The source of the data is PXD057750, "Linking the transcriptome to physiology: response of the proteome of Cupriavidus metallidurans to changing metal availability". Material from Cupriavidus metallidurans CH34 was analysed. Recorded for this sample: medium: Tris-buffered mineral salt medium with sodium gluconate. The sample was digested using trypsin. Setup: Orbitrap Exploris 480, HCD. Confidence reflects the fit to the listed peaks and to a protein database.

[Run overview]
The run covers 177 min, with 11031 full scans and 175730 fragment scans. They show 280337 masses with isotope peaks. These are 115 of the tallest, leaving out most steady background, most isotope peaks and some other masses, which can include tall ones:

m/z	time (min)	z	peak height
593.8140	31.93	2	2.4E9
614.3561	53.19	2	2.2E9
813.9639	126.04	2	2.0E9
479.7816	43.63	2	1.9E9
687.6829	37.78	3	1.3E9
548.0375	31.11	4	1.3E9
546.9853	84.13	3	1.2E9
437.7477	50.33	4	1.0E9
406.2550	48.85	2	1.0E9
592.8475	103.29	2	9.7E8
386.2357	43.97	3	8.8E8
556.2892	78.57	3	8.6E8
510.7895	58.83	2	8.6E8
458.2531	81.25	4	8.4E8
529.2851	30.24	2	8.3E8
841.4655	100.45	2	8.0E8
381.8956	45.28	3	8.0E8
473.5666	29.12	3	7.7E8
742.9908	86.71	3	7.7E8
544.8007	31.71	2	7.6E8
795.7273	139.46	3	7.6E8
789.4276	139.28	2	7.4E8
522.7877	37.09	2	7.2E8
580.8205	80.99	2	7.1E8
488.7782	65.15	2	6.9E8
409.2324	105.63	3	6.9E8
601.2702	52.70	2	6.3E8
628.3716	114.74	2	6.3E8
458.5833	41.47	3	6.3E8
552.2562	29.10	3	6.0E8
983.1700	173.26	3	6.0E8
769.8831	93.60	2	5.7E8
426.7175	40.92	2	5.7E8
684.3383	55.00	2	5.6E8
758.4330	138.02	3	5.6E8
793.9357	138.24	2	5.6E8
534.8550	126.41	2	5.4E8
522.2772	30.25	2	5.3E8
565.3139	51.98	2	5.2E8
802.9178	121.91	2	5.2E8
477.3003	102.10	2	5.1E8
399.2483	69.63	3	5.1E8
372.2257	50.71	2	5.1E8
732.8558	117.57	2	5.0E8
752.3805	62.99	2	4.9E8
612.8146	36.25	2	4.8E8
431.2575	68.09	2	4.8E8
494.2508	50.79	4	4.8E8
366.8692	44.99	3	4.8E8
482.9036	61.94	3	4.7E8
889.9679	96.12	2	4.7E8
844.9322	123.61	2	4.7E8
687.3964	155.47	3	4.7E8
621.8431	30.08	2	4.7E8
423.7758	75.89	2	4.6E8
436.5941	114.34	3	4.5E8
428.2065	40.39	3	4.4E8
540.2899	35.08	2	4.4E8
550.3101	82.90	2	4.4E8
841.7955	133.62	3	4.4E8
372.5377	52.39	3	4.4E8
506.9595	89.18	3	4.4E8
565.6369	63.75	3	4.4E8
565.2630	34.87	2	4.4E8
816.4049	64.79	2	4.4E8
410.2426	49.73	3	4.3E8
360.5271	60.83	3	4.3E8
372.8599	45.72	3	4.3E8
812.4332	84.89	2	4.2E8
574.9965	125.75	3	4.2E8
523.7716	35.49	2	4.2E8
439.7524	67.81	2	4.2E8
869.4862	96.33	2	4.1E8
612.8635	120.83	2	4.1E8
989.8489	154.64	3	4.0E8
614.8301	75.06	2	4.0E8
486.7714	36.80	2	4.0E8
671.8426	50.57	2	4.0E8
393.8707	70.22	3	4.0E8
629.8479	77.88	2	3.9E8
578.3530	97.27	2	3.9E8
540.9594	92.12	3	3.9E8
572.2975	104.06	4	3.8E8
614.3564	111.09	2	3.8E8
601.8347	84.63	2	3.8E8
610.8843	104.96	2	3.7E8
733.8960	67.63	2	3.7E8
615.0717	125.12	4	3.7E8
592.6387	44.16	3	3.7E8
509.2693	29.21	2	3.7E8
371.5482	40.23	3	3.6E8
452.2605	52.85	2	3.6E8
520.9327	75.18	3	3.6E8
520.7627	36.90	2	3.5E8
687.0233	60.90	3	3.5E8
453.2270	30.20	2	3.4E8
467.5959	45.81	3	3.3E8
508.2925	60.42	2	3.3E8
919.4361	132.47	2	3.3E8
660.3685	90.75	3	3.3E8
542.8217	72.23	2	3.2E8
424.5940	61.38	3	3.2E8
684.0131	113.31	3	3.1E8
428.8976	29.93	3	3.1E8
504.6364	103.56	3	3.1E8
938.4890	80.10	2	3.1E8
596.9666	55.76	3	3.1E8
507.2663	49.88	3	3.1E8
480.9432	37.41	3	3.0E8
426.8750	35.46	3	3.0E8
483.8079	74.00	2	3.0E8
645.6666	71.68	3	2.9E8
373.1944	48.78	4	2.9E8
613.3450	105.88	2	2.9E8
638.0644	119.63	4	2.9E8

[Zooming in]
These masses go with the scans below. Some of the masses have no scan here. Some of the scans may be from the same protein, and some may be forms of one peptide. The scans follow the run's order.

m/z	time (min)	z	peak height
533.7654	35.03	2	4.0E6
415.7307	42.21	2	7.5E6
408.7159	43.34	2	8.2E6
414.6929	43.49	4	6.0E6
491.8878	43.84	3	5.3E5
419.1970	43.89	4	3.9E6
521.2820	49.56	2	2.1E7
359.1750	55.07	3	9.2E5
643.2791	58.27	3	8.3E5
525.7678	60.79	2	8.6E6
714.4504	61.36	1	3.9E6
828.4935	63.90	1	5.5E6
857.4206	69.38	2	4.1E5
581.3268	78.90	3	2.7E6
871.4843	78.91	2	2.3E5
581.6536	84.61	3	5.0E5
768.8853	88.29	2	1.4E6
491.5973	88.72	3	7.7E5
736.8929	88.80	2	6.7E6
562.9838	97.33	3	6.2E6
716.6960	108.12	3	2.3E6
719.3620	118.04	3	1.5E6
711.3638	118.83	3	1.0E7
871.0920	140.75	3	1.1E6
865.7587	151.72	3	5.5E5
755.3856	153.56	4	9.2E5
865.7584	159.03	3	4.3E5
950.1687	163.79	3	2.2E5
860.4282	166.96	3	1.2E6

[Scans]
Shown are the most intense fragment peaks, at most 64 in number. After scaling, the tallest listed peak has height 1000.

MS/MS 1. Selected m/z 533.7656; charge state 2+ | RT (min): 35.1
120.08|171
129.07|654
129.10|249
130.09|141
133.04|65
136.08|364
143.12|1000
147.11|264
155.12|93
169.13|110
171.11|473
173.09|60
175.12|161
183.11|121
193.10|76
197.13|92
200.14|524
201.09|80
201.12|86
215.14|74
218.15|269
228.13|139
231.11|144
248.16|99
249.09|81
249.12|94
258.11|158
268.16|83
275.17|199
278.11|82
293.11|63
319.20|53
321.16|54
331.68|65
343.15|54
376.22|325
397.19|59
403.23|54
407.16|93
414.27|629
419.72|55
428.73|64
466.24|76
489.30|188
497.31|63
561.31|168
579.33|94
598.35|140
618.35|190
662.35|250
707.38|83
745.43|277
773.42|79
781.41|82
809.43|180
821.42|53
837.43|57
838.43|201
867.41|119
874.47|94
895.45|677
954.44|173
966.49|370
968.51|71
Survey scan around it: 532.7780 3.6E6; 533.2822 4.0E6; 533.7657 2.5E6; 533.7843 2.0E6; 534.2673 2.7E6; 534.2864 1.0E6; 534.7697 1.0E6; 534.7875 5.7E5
ID: GAEFTM(ox)PVAK
How sure: 0.99
Close rivals: none
Protein: methylmalonate-semialdehyde dehydrogenase (CoA acylating) (mmsA, Q1LRY4)
Peaks accounted for:
mz,ion
129.07,b2
414.27,y4
200.14,y2-H2O
745.43,y7-CH4SO
218.15,y2
147.11,y1
662.35,y6
129.10,y1-H2O
809.43,y7
120.08,Imm-F
561.31,y5
258.11,b3
130.09,y1-NH3
598.35,y6-CH4SO
874.47,y8-CH4SO
201.12,y2-NH3
268.16,internal PVA
331.68,y6^2
497.31,y5-CH4SO
Further peaks fit a co-eluting peptide: VAGGYELTGAK [z=2] - b2 171.11, b3 228.13, y3 275.17, y4 376.22, y5 489.30, y6 618.35, y7 781.41, y8 838.43, y9 895.45, y10 966.49

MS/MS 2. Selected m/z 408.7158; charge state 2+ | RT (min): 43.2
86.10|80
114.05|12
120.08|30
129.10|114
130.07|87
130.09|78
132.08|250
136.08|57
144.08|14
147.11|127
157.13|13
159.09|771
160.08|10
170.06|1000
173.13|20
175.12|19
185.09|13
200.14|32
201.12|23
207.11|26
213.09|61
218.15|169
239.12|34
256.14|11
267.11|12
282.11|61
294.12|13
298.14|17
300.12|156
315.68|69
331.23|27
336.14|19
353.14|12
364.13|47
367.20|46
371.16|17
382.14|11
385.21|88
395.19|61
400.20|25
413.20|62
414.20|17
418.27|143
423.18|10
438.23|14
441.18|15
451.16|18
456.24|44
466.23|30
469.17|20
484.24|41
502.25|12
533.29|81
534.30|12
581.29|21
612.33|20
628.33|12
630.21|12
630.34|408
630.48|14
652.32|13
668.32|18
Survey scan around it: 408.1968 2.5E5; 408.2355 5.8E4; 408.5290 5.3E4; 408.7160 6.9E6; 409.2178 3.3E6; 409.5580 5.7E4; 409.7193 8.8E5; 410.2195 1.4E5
ID: WPDSIAK
How sure: 0.99
Close rivals: none
Protein: methylmalonate-semialdehyde dehydrogenase (CoA acylating) (mmsA, Q1LRY4)
Peaks accounted for:
mz,ion
159.09,Imm-W
630.34,y6
218.15,y2
300.12,internal PDS
418.27,y4
147.11,y1
129.10,y1-H2O
533.29,y5
86.10,Imm-L/I
130.09,y1-NH3
315.68,y6^2
413.20,internal PDSI
213.09,internal PD
282.11,internal PDS-H2O
484.24,internal PDSIA
200.14,y2-H2O
331.23,y3
400.20,parent-NH3^2
201.12,y2-NH3
612.33,y6-H2O
185.09,internal PD-CO
256.14,a2

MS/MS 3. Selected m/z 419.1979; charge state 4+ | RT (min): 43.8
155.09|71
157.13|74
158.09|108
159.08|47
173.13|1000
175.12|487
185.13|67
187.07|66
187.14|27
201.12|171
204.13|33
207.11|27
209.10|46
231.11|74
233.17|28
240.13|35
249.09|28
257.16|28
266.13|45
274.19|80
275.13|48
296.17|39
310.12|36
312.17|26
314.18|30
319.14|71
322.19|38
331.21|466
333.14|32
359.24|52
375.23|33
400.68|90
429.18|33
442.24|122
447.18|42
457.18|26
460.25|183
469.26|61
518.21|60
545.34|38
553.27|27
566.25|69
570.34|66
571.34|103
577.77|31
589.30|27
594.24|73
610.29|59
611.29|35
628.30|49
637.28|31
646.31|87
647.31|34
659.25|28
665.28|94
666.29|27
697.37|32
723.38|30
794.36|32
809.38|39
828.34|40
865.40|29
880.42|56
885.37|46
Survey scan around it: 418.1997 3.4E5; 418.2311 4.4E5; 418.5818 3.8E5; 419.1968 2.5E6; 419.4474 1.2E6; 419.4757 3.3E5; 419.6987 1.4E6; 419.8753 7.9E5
ID: SLFGDHHAYGEEGVR
How sure: 0.99
Close rivals: none
Protein: methylmalonate-semialdehyde dehydrogenase (CoA acylating) (mmsA, Q1LRY4)
Peaks accounted for:
mz,ion
173.13,a2
175.12,y1
331.21,y3
460.25,y4
201.12,b2
442.24,y4-H2O
158.09,y1-NH3
646.31,y6
274.19,y2
187.07,internal GE
880.42,y8
628.30,y6-H2O
275.13,internal HH
159.08,internal GE-CO
209.10,internal HA
447.18,internal GDHH
809.38,y7
310.12,internal GDH
794.36,b7
577.77,y10^2
314.18,y3-NH3
865.40,b8
257.16,y2-NH3
589.30,y5
457.18,internal FGDH

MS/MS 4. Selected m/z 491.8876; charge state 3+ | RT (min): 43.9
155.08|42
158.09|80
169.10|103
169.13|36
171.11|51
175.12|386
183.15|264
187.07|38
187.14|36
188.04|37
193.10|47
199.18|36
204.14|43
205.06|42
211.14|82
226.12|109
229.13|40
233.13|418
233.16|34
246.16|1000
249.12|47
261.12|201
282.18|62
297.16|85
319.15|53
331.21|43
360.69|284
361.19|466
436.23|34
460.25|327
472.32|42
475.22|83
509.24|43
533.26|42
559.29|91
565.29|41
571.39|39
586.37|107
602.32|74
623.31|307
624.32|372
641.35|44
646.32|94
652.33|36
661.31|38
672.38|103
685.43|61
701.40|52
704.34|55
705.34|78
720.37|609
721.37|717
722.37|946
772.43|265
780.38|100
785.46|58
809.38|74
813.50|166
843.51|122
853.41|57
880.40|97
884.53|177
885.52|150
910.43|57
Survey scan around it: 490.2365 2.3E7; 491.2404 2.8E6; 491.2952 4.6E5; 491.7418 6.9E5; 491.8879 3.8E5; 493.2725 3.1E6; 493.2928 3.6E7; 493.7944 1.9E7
Against scan 3, this peptide measures about 200.12 Da lighter. Recurring here: that scan's y1, y3, y4, y6 and y7.
ID: FGDHHAYGEEGVR
How sure: 0.85
Close rivals: something unlisted (0.15)
Protein: methylmalonate-semialdehyde dehydrogenase (CoA acylating) (mmsA, Q1LRY4)
Peaks accounted for:
mz,ion
175.12,y1
460.25,y4
646.32,y6
158.09,y1-NH3
809.38,y7
331.21,y3
509.24,y9^2

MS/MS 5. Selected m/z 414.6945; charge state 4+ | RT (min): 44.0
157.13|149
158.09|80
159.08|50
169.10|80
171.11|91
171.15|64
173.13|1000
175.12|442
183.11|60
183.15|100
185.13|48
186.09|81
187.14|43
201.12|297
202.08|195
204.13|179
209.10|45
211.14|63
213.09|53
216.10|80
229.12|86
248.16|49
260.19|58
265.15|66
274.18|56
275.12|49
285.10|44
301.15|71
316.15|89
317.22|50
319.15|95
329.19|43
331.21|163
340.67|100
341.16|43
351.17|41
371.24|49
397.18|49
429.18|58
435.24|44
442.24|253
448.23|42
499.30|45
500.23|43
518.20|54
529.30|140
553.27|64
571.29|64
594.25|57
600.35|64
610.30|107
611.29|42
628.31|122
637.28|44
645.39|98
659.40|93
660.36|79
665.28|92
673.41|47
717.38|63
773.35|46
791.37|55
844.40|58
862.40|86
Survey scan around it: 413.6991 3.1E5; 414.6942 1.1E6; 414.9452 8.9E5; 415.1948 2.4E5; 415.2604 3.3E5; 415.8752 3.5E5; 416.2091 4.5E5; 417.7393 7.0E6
Compared with scan 3, the neutral mass is about 18.01 Da lighter. Shared peaks include that scan's b2, y1, y2 and y3. Shifted by that mass: that scan's y4 to 442.24, y5 to 571.29, y6 to 628.31, y7 to 791.37, y8 to 862.40.
ID: SLFGDHHAYGEE(-h2o)GVR
How sure: 0.75
Close rivals: SLFGDHHAYGE(-h2o)EGVR (0.15)
Protein: methylmalonate-semialdehyde dehydrogenase (CoA acylating) (mmsA, Q1LRY4)
Peaks accounted for (first sequence):
mz,ion
173.13,a2
175.12,y1
201.12,b2
442.24,y4
331.21,y3
628.31,y6
610.30,y6-H2O
862.40,y8
158.09,y1-NH3
571.29,y5
553.27,y5-H2O
183.11,b2-H2O
844.40,y8-H2O
274.18,y2
791.37,y7
275.12,internal HH
773.35,y7-H2O
209.10,internal HA
500.23,y9^2
611.29,y6-NH3

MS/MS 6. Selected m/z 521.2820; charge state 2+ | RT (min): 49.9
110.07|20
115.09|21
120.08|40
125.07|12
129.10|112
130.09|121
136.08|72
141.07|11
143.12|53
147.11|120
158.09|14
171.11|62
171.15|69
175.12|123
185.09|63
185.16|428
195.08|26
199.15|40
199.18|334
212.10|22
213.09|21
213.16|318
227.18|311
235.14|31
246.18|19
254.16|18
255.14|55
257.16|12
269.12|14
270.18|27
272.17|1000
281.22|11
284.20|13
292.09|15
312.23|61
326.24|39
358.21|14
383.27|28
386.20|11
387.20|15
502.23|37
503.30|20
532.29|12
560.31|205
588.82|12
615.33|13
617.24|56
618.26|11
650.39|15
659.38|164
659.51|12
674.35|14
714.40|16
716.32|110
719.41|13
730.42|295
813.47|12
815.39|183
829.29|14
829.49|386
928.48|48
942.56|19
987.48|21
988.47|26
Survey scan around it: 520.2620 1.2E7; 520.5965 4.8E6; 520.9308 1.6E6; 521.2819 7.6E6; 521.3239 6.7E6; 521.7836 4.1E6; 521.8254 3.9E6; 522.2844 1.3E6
ID: ILVVDDDPR
How sure: 0.99
Close rivals: none
Protein: Two-component transcriptional regulator, winged helix family (ompR, Q1LM00)
Peaks accounted for:
mz,ion
272.17,y2
199.18,a2
227.18,b2
815.39,y7
175.12,y1
716.32,y6
171.15,internal VV-CO
185.09,internal DP-CO
255.14,y2-NH3
928.48,y8
199.15,internal VV
326.24,b3
502.23,y4
213.09,internal DP
254.16,y2-H2O
387.20,y3
158.09,y1-NH3
Further peaks fit a co-eluting peptide: VIVAVGQTVR [z=2] - b2 213.16, b3 312.23, b4 383.27, y5 560.31, y6 659.38, y7 730.42, y8 829.49

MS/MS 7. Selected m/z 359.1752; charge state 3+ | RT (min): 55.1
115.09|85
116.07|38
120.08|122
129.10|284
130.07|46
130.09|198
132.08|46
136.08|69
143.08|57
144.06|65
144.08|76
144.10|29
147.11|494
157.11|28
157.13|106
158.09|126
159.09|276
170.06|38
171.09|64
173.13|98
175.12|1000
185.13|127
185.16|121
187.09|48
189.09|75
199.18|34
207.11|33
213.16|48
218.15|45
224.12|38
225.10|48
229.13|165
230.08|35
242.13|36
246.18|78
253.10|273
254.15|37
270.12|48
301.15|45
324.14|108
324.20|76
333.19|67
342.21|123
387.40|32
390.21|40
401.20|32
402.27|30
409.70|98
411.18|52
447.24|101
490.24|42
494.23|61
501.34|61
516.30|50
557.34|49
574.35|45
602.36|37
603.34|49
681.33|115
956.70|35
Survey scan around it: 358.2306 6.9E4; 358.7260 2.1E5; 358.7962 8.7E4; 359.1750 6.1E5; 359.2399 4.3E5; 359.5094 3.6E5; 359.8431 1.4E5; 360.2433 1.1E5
ID: AWHSFGGWK
How sure: 0.99
Close rivals: none
Protein: methylmalonate-semialdehyde dehydrogenase (CoA acylating) (mmsA, Q1LRY4)
Peaks accounted for:
mz,ion
147.11,y1
129.10,y1-H2O
159.09,Imm-W
130.09,y1-NH3
120.08,Imm-F
681.33,y6
447.24,y4
409.70,y7^2
189.09,b3-H2O^2
333.19,y2
494.23,y8-NH3^2
411.18,internal WHS
390.21,y3
224.12,y4^2

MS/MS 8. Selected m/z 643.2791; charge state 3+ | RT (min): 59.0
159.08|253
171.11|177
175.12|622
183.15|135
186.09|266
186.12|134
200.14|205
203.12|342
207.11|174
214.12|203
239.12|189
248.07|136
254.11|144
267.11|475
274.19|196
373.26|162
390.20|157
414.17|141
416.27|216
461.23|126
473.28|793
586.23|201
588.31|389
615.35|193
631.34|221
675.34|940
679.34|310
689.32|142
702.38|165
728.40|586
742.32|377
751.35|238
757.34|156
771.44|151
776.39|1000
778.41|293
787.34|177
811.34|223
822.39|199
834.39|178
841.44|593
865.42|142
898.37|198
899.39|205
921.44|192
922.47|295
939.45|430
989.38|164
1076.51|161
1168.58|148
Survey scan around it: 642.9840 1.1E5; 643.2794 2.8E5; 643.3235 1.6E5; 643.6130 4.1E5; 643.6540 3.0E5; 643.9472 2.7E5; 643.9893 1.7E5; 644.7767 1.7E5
ID: HEFGN(deam)GVSC(cam)YTSDGGIAR
How sure: 0.95
Close rivals: none
Protein: methylmalonate-semialdehyde dehydrogenase (CoA acylating) (mmsA, Q1LRY4)
Peaks accounted for:
mz,ion
776.39,y8
675.34,y7
473.28,y5
175.12,y1
267.11,b2
939.45,y9
588.31,y6
742.32,b7
811.34,b8-H2O
416.27,y4
586.23,b5
921.44,y9-H2O
239.12,a2
171.11,internal GI
989.38,b9
414.17,b3
248.07,internal SC(cam)
461.23,y9-H2O^2

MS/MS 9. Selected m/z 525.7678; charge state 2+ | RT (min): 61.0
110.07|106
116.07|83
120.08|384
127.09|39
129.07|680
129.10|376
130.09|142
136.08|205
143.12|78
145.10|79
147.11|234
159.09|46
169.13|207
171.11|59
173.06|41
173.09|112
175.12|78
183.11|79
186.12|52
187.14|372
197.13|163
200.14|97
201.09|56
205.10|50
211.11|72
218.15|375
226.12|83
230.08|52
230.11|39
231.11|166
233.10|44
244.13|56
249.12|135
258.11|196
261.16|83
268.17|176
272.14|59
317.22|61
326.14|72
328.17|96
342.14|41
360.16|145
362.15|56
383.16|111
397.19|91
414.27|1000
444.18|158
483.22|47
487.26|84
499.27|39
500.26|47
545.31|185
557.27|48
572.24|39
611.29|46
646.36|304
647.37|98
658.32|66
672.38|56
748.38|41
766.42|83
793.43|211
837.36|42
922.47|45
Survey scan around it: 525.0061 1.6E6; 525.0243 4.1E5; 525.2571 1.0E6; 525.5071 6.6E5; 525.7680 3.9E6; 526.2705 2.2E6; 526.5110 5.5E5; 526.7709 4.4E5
Compared with scan 1, the neutral mass is about 16.00 Da lighter. Shared peaks include that scan's b2, b3, y1, y2 and y4. Moved by the same mass: scan 1's y5 to 545.31, y6 to 646.36, y7 to 793.43.
ID: GAEFTMPVAK
How sure: 0.99
Close rivals: none
Protein: methylmalonate-semialdehyde dehydrogenase (CoA acylating) (mmsA, Q1LRY4)
Peaks accounted for:
mz,ion
414.27,y4
129.07,b2
120.08,Imm-F
129.10,y1-H2O
218.15,y2
646.36,y6
147.11,y1
793.43,y7
169.13,internal PV-CO
258.11,b3
545.31,y5
268.17,internal PVA
231.11,internal FT-H2O
197.13,internal PV
130.09,y1-NH3
249.12,internal FT
173.09,internal AE-CO
200.14,y2-H2O
328.17,internal MPV
143.12,internal VA-CO
317.22,y3
171.11,internal VA
201.09,internal AE
205.10,internal TM-CO
922.47,y8
233.10,internal TM
230.11,a3

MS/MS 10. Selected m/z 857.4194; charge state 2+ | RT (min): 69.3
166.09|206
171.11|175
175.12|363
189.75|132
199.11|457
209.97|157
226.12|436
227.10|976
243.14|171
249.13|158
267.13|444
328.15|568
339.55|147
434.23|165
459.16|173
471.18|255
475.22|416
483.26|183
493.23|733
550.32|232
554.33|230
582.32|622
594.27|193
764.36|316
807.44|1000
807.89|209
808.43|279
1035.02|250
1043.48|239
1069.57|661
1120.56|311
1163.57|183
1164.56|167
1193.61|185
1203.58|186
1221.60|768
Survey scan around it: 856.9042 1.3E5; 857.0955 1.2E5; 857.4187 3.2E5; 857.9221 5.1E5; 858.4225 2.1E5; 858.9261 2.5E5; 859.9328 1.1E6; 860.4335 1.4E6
ID: KGPAEVPGAPSETPETF
How sure: 0.90
Close rivals: none
Protein: Two-component transcriptional regulator, winged helix family (ompR, Q1LM00)
Peaks accounted for:
mz,ion
807.44,b9
227.10,internal PE
1221.60,b13
493.23,y4
582.32,b6
328.15,internal ETP
199.11,internal TP
267.13,y2
226.12,internal GPA
475.22,y4-H2O
1120.56,b12
166.09,y1
594.27,y5
1203.58,b13-H2O
1193.61,a13
483.26,b5
171.11,internal TP-CO
249.13,y2-H2O

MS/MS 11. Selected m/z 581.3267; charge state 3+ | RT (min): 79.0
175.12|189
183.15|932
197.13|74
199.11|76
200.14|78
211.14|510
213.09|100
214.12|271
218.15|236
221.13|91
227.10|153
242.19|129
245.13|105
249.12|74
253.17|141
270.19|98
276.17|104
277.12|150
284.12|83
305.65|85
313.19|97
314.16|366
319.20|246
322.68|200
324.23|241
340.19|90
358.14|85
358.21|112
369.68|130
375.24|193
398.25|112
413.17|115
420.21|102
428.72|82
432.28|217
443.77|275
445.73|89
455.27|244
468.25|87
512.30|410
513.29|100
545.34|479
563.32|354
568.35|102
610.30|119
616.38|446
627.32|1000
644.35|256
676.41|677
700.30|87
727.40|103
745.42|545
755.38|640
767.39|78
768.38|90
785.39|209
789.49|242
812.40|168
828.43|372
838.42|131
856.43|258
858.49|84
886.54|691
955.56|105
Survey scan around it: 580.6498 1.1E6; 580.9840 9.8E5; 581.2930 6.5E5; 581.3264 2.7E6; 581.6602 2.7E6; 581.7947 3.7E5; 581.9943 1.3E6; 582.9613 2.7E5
ID: LRGANDQTPIIMLTAK
How sure: 0.99
Close rivals: none
Protein: Two-component transcriptional regulator, winged helix family (ompR, Q1LM00)
Peaks accounted for:
mz,ion
627.32,b6
183.15,internal PI-CO
886.54,y8
676.41,y6
755.38,b7
211.14,internal PI
512.30,b5
828.43,a8
314.16,b6^2
563.32,y5
443.77,y8^2
856.43,b8
319.20,y3
455.27,internal PIIM
789.49,y7
324.23,internal PII
218.15,y2
432.28,y4
253.17,b2-NH3
838.42,b8-H2O
369.68,b7-NH3^2
610.30,b6-NH3
358.21,internal IIM
398.25,b4
245.13,internal IM
568.35,internal PIIML
270.19,b2
305.65,b6-NH3^2
428.72,b8^2
200.14,y2-H2O
199.11,internal TP
Further peaks fit a co-eluting peptide: LKMPEGEPIEAGIVTR [z=3] - y1 175.12, b2 242.19, y2 276.17, y3 375.24, y5 545.34, y6 616.38, y7 745.42, y9 955.56

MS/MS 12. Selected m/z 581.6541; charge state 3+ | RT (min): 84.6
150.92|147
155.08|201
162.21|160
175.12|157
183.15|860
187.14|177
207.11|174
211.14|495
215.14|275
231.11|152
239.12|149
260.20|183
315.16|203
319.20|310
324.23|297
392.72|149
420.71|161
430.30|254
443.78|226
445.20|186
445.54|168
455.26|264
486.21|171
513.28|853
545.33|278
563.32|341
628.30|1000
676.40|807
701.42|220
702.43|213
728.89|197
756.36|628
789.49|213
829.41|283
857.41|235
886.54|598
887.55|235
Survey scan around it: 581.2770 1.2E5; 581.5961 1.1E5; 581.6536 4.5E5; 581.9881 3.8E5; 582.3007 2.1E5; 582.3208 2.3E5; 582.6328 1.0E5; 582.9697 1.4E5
Against scan 11, this peptide measures about 0.98 Da heavier. Recurring here: scan 11's y3, y5, y6, y7, y8 and y8^2. Moved by the same mass: scan 11's b5 to 513.28, b6 to 628.30, b7 to 756.36, b8 to 857.41.
ID: LRGAN(deam)DQTPIIMLTAK
How sure: 0.95
Close rivals: none
Protein: Two-component transcriptional regulator, winged helix family (ompR, Q1LM00)
Peaks accounted for:
mz,ion
628.30,b6
183.15,internal PI-CO
513.28,b5
676.40,y6
756.36,b7
886.54,y8
211.14,internal PI
563.32,y5
319.20,y3
324.23,internal PII
829.41,a8
215.14,internal LT
857.41,b8
443.78,y8^2
789.49,y7
187.14,internal LT-CO

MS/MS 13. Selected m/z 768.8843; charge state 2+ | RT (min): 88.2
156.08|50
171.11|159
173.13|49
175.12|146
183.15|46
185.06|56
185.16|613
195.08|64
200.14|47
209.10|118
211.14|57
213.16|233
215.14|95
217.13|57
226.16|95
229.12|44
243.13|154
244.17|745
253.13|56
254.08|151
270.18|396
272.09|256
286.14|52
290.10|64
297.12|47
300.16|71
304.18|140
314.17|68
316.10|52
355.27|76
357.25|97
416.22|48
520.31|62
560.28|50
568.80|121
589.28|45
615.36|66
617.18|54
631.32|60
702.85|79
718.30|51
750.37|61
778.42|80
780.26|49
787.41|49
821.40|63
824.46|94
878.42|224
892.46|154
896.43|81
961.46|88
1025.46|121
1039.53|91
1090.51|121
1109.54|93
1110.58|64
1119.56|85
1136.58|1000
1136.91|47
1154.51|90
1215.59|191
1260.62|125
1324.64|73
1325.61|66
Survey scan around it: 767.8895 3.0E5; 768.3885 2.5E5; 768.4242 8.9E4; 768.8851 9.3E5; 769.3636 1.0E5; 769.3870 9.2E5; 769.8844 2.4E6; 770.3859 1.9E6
ID: IVGLEM(ox)GADDYLPK
How sure: 0.99
Close rivals: none
Protein: Two-component transcriptional regulator, winged helix family (ompR, Q1LM00)
Peaks accounted for:
mz,ion
244.17,y2
185.16,a2
270.18,b3
213.16,b2
878.42,y8
1260.62,y12-CH4SO
1025.46,y9
1090.51,y10-CH4SO
357.25,y3
226.16,y2-H2O
1154.51,y10
961.46,y9-CH4SO
300.16,internal GLE
821.40,y7
520.31,y4

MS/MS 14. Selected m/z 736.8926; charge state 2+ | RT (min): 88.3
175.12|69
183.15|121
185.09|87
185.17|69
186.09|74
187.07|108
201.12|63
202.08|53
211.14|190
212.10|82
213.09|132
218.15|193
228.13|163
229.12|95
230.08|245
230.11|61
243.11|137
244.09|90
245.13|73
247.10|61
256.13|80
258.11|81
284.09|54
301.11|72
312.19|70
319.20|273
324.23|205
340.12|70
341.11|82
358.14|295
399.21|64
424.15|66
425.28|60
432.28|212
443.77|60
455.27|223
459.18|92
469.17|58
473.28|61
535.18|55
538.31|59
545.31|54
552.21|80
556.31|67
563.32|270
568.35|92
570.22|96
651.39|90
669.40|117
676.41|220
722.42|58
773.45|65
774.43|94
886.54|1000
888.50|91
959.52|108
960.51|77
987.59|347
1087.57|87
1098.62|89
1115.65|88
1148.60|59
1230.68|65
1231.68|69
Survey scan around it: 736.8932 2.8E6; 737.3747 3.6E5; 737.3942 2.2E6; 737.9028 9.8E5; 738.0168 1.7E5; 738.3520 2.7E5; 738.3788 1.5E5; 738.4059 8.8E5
Relative to scan 11, the neutral mass is about 269.19 Da lighter. Shared peaks include scan 11's y2, y3, y4, y5, y6, y8 and y8^2. Shifted by that mass: scan 11's b5 to 243.11 (b3 here), b6 to 358.14 (b4 here).
ID: GANDQTPIIMLTAK
How sure: 0.99
Close rivals: none
Protein: Two-component transcriptional regulator, winged helix family (ompR, Q1LM00)
Peaks accounted for:
mz,ion
886.54,y8
987.59,y9
358.14,b4
319.20,y3
563.32,y5
230.08,internal ND
455.27,internal PIIM
676.41,y6
432.28,y4
324.23,internal PII
218.15,y2
211.14,internal PI
243.11,b3
183.15,internal PI-CO
570.22,b6-NH3
459.18,internal NDQT
568.35,internal PIIML
244.09,internal DQ
1098.62,y10-NH3
1115.65,y10
341.11,b4-NH3
212.10,internal QT-H2O
186.09,internal AN
245.13,internal IM
301.11,internal AND
312.19,internal TPI
340.12,b4-H2O
1231.68,y11+i
1230.68,y11
201.12,y2-NH3
230.11,internal QT
425.28,internal TPII
443.77,y8^2
469.17,b5-NH3
545.31,y5-H2O
202.08,internal ND-CO

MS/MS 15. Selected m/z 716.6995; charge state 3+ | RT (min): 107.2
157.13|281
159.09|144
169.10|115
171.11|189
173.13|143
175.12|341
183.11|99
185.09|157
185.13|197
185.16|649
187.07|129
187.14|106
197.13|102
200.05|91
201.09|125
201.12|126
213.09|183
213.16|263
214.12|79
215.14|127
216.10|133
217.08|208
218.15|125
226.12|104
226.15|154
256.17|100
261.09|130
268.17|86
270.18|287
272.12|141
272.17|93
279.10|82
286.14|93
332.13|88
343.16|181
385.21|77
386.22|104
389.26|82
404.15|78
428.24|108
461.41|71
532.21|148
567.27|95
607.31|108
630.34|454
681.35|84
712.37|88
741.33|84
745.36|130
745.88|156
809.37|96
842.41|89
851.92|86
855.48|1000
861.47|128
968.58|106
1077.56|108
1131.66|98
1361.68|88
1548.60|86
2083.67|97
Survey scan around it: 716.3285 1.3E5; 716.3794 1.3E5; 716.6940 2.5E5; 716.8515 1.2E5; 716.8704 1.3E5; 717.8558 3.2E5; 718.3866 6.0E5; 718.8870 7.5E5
Relative to scan 13, this peptide measures about 611.32 Da heavier. Recurring here: scan 13's b2 and b3. Moved by the same mass: scan 13's y2 to 855.48 (y7 here), y3 to 968.58 (y8 here).
ID: IVGLEM(ox)GADDYLPKPFNPR
How sure: 0.99
Close rivals: none
Protein: Two-component transcriptional regulator, winged helix family (ompR, Q1LM00)
Peaks accounted for:
mz,ion
855.48,y7
185.16,a2
630.34,y5
175.12,y1
270.18,b3
213.16,b2
745.36,y13^2
428.24,y7^2
968.58,y8
386.22,y3
272.17,y2
1361.68,y11
681.35,y11^2

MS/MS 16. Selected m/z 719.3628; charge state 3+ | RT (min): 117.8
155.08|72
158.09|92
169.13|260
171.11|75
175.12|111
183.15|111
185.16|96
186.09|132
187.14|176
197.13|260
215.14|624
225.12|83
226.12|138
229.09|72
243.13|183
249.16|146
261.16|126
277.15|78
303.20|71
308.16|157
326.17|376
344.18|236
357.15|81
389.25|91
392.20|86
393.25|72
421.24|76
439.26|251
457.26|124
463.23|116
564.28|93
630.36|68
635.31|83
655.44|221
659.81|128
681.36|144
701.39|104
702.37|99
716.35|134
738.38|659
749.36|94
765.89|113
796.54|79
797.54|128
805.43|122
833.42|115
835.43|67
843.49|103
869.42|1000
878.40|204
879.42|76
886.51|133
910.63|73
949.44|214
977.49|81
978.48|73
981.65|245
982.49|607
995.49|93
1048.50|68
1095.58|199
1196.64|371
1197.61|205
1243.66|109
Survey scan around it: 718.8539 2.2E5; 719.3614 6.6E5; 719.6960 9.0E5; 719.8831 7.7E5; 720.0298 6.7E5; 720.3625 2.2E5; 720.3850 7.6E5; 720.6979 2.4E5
ID: YLGEQGFTVLVAENATAMNK
How sure: 0.90
Close rivals: none
Protein: Two-component transcriptional regulator, winged helix family (ompR, Q1LM00)
Peaks accounted for:
mz,ion
949.44,y9
878.40,y8
249.16,a2
681.36,y13^2
261.16,y2
463.23,b4
749.36,y7
995.49,b9
564.28,y5
392.20,y3
635.31,y6
977.49,b9-H2O
277.15,b2
1048.50,y10
Further peaks fit a co-eluting peptide: EITLLMGYEITR [z=2] - y1 175.12, b2 243.13, b3 344.18, y3 389.25, b4 457.26, b6 701.39, y6 738.38, y7 869.42, y10 1196.64

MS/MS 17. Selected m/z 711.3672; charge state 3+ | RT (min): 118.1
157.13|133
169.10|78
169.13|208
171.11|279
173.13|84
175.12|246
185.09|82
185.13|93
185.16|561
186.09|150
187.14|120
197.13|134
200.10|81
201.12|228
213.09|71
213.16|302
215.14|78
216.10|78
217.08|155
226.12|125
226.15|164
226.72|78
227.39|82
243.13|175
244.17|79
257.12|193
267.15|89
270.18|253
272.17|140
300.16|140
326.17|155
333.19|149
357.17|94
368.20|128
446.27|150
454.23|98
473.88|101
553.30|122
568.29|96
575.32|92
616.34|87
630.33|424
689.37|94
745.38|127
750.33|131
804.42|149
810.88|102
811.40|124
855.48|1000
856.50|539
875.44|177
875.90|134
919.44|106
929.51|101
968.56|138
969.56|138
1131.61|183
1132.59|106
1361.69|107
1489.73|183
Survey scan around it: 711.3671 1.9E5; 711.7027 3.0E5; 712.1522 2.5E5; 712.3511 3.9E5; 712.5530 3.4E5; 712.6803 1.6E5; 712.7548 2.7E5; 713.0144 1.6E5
Against scan 15, the neutral mass is about 16.00 Da lighter. The peaks in common include scan 15's b2, b3, y1, y2, y5, y7, y8 and y11.
ID: IVGLEMGADDYLPKPFNPR
How sure: 0.99
Close rivals: none
Protein: Two-component transcriptional regulator, winged helix family (ompR, Q1LM00)
Peaks accounted for:
mz,ion
855.48,y7
185.16,a2
630.33,y5
213.16,b2
270.18,b3
175.12,y1
1489.73,y13
272.17,y2
300.16,internal GLE
969.56,y8+i
968.56,y8
745.38,y13^2
1361.69,y11
810.88,y14^2
267.15,y4^2

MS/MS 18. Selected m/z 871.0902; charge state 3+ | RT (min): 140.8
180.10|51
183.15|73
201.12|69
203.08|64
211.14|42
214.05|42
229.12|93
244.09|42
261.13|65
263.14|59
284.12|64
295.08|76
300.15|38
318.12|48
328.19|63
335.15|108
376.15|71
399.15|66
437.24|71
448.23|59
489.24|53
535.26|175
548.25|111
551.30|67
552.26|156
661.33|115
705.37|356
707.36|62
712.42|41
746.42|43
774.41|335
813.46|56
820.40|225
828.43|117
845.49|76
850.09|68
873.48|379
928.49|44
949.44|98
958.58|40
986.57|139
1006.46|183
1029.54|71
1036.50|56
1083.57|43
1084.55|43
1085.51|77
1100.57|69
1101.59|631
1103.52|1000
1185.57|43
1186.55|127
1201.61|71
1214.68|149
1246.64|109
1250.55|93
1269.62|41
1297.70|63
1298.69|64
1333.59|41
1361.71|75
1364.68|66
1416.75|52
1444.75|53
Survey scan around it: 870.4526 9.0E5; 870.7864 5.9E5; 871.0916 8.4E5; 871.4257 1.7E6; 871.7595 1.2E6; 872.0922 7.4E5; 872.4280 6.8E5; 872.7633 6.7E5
ID: ERFDLLVLDLM(ox)M(ox)PGEDGLSIC(cam)R
How sure: 0.99
Close rivals: none
Protein: Two-component transcriptional regulator, winged helix family (ompR, Q1LM00)
Peaks accounted for:
mz,ion
1103.52,y10
1101.59,b9
873.48,b7
705.37,y6
774.41,b6
820.40,y7
1006.46,y9
535.26,y4
552.26,y10^2
1214.68,b10
986.57,b8
1186.55,y11-CH4SO
661.33,b5
548.25,b4
335.15,y2
949.44,y8
229.12,internal DL
1250.55,y11
1085.51,y10-H2O
845.49,a7
295.08,internal M(ox)M(ox)
1361.71,b11
437.24,b7^2
201.12,internal LS
551.30,b9^2
399.15,internal PGED
261.13,internal LM(ox)
284.12,internal PGE
328.19,internal VLD
448.23,y3
1444.75,b12-CH4SO
489.24,internal LDLM(ox)
318.12,y2-NH3
746.42,a6
1333.59,y12-CH4SO

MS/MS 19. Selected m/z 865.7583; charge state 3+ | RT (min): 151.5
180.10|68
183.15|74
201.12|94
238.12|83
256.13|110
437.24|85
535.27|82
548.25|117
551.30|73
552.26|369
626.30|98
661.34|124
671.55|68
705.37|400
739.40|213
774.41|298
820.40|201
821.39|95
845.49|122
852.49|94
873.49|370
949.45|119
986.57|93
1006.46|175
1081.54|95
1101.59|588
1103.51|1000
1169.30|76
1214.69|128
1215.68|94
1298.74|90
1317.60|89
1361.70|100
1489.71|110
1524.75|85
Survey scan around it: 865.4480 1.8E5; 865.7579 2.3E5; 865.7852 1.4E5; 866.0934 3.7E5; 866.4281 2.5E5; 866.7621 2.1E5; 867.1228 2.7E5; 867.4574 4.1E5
Against scan 18, the neutral mass is about 16.00 Da lighter. Shared peaks include scan 18's b11, y4, y6, y7, y8, y9, y10 and y10^2.
ID: ERFDLLVLDLM(ox)MPGEDGLSIC(cam)R
How sure: 0.70
Close rivals: ERFDLLVLDLMM(ox)PGEDGLSIC(cam)R (0.30)
Protein: Two-component transcriptional regulator, winged helix family (ompR, Q1LM00)
Peaks accounted for (first sequence):
mz,ion
1103.51,y10
1101.59,b9
705.37,y6
873.49,b7
552.26,y10^2
774.41,b6
820.40,y7
1006.46,y9
1214.69,b10
661.34,b5
845.49,a7
949.45,y8
548.25,b4
1361.70,b11
201.12,internal LS
986.57,b8
1317.60,y12-CH4SO
437.24,b7^2
535.27,y4
551.30,b9^2

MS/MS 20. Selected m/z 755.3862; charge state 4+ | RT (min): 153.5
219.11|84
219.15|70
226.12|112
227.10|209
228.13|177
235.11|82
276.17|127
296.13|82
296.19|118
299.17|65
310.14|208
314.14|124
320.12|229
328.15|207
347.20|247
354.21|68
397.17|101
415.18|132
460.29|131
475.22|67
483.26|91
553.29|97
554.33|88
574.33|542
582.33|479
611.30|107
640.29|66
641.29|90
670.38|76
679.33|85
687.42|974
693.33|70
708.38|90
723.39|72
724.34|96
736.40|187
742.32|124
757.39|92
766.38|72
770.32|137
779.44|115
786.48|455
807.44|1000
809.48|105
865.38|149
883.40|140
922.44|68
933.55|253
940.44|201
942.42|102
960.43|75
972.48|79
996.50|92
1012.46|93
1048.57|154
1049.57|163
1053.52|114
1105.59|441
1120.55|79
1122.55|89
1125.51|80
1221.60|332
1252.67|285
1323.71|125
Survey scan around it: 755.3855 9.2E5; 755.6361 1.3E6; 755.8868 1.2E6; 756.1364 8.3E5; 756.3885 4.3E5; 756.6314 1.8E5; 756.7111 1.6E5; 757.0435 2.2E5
Relative to scan 10, this peptide measures about 1304.69 Da heavier. The peaks in common include that scan's b5, b6, b9, b12 and b13.
ID: KGPAEVPGAPSETPETFAFGDFVLNLATR
How sure: 0.99
Close rivals: none
Protein: Two-component transcriptional regulator, winged helix family (ompR, Q1LM00)
Peaks accounted for:
mz,ion
807.44,b9
687.42,y6
574.33,y5
582.33,b6
786.48,y7
1105.59,y10
1221.60,b13
1252.67,y11
933.55,y8
347.20,y3
320.12,internal FGD
227.10,internal PE
310.14,internal ETP-H2O
328.15,internal ETP
736.40,b8
228.13,internal LN
1049.57,y9+i
1048.57,y9
415.18,internal PSET
460.29,y4
276.17,y2
1323.71,y12
314.14,internal PSE
779.44,a9
226.12,internal GPA
611.30,b13^2
553.29,y10^2
483.26,b5
554.33,a6
219.11,internal FA
296.13,internal PSE-H2O
1120.55,b12
670.38,y6-NH3
766.38,b16-NH3^2
693.33,internal PETFAF
354.21,b4
475.22,internal PETF
299.17,internal NLA

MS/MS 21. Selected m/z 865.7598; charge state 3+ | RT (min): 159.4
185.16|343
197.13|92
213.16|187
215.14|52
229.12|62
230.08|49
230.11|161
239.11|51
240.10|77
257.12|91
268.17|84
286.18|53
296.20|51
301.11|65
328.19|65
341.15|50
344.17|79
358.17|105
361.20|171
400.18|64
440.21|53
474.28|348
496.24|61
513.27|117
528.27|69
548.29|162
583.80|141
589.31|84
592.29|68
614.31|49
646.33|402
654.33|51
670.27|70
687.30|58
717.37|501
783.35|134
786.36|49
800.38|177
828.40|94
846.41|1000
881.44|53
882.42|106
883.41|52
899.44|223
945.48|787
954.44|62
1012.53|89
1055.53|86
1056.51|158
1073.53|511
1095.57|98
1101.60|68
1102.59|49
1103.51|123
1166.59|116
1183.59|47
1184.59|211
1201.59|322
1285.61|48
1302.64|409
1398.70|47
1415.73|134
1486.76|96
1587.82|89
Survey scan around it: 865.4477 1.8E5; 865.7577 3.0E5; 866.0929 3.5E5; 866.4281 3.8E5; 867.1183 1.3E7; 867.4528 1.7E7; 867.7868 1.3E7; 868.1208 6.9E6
ID: ERFDLLVLDLM(ox)MPGEDGLSIC(cam)R
How sure: 0.30
Close rivals: ERFDLLVLDLMM(ox)PGEDGLSIC(cam)R (0.25); something unlisted (0.45)
Protein: Two-component transcriptional regulator, winged helix family (ompR, Q1LM00), if the peptide is right
Peaks accounted for (first sequence):
mz,ion
1073.53,y19-NH3^2
1103.51,y10
1101.60,b9

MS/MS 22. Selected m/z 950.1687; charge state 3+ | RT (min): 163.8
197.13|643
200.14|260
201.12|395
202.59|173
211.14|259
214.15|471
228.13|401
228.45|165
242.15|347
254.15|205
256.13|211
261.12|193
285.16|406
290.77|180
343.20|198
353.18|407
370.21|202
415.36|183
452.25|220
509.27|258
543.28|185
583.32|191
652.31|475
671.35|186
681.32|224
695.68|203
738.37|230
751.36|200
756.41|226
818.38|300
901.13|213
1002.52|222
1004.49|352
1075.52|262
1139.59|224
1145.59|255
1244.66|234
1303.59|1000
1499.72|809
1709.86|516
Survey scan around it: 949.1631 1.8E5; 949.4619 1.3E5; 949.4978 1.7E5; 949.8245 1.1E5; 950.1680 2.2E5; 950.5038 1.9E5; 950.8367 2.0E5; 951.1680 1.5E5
ID: QIQVGMVGINVPIPVPMAWHSFGGWK
How sure: 0.90
Close rivals: none
Protein: methylmalonate-semialdehyde dehydrogenase (CoA acylating) (mmsA, Q1LRY4)
Peaks accounted for:
mz,ion
1303.59,y11
1499.72,y13
197.13,internal VP
1709.86,y15
652.31,y11^2
214.15,a2
353.18,b3-NH3
285.16,internal QVG
228.13,internal QV
1004.49,y8
242.15,b2
818.38,y7
1075.52,y9
200.14,internal QV-CO
211.14,internal PI
509.27,b5-NH3
756.41,b7
681.32,y6
452.25,b4-NH3
370.21,b3

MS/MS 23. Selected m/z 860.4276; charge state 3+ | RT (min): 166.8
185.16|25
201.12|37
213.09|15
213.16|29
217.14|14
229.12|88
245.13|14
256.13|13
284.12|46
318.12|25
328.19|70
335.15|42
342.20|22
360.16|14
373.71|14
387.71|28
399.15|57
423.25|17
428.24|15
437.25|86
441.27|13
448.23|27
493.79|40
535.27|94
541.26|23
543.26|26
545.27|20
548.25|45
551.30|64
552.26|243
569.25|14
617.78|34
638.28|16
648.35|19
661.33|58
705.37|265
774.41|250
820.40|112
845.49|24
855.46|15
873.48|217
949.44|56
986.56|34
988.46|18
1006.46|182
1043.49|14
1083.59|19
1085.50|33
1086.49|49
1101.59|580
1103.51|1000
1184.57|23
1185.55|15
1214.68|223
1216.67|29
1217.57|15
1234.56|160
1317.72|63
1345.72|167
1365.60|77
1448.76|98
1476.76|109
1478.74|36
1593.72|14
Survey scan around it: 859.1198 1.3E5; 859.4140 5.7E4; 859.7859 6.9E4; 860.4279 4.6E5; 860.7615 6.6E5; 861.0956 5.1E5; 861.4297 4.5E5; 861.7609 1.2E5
Relative to scan 18, the neutral mass is about 31.99 Da lighter. Recurring here: that scan's y3, y4, y6, y7, y8, y9, y10 and y10^2.
ID: ERFDLLVLDLMMPGEDGLSIC(cam)R
How sure: 0.99
Close rivals: none
Protein: Two-component transcriptional regulator, winged helix family (ompR, Q1LM00)
Peaks accounted for:
mz,ion
1103.51,y10
1101.59,b9
705.37,y6
774.41,b6
552.26,y10^2
1214.68,b10
873.48,b7
1006.46,y9
1345.72,b11
1234.56,y11
820.40,y7
1476.76,b12
1448.76,a12
535.27,y4
229.12,internal DL
437.25,b7^2
1365.60,y12
328.19,internal VLD
551.30,b9^2
1317.72,a11
661.33,b5
399.15,internal PGED
949.44,y8
1086.49,y10-NH3
284.12,internal PGE
548.25,b4
335.15,y2
493.79,b8^2
201.12,internal LS
617.78,y11^2
986.56,b8
1085.50,y10-H2O
213.16,internal LV
387.71,b6^2
448.23,y3
543.26,y10-H2O^2
318.12,y2-NH3
185.16,internal LV-CO
845.49,a7
342.20,internal DLL
648.35,y5
1083.59,b9-H2O
988.46,y9-H2O
428.24,b7-H2O^2
1593.72,y14
245.13,internal LM
360.16,internal DLM
569.25,internal PGEDGL
217.14,internal LM-CO
441.27,internal DLLV

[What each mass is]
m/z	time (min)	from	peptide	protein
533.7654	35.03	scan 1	GAEFTM(ox)PVAK	mmsA
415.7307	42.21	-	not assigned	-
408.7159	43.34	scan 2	WPDSIAK	mmsA
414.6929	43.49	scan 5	SLFGDHHAYGEE(-h2o)GVR (site uncertain)	mmsA
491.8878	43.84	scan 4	FGDHHAYGEEGVR	mmsA
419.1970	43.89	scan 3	SLFGDHHAYGEEGVR	mmsA
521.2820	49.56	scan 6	ILVVDDDPR	ompR
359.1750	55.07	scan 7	AWHSFGGWK	mmsA
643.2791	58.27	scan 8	HEFGN(deam)GVSC(cam)YTSDGGIAR	mmsA
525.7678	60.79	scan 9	GAEFTMPVAK	mmsA
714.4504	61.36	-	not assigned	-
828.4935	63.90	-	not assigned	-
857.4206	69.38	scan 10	KGPAEVPGAPSETPETF	ompR
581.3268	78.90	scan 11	LRGANDQTPIIMLTAK	ompR
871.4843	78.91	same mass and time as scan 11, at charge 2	LRGANDQTPIIMLTAK	ompR
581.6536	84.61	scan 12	LRGAN(deam)DQTPIIMLTAK	ompR
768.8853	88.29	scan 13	IVGLEM(ox)GADDYLPK	ompR
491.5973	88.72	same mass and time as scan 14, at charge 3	GANDQTPIIMLTAK	ompR
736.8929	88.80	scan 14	GANDQTPIIMLTAK	ompR
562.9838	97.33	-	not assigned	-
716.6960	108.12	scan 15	IVGLEM(ox)GADDYLPKPFNPR	ompR
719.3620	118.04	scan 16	YLGEQGFTVLVAENATAMNK	ompR
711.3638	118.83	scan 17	IVGLEMGADDYLPKPFNPR	ompR
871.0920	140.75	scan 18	ERFDLLVLDLM(ox)M(ox)PGEDGLSIC(cam)R	ompR
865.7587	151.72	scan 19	ERFDLLVLDLM(ox)MPGEDGLSIC(cam)R (site uncertain)	ompR
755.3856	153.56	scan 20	KGPAEVPGAPSETPETFAFGDFVLNLATR	ompR
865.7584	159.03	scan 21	ERFDLLVLDLM(ox)MPGEDGLSIC(cam)R (only a guess)	ompR, if the peptide is right
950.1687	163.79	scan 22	QIQVGMVGINVPIPVPMAWHSFGGWK	mmsA
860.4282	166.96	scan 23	ERFDLLVLDLMMPGEDGLSIC(cam)R	ompR

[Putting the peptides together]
- Scans 1, 2, 3, 4, 5, 7, 8, 9 and 22: 7 peptides of methylmalonate-semialdehyde dehydrogenase (CoA acylating) (mmsA, Q1LRY4). These scans cover residues 414-431, 436-461, 463-477 and 489-505 of its 505 residues.
- Scans 6, 10, 11, 12, 13, 14, 15, 16, 17, 18, 19, 20 and 23: 9 peptides of Two-component transcriptional regulator, winged helix family (ompR, Q1LM00). These scans cover residues 8-16, 24-43, 48-69, 71-86, 93-111 and 124-152 of its 240 residues. Scan 21 may belong here too.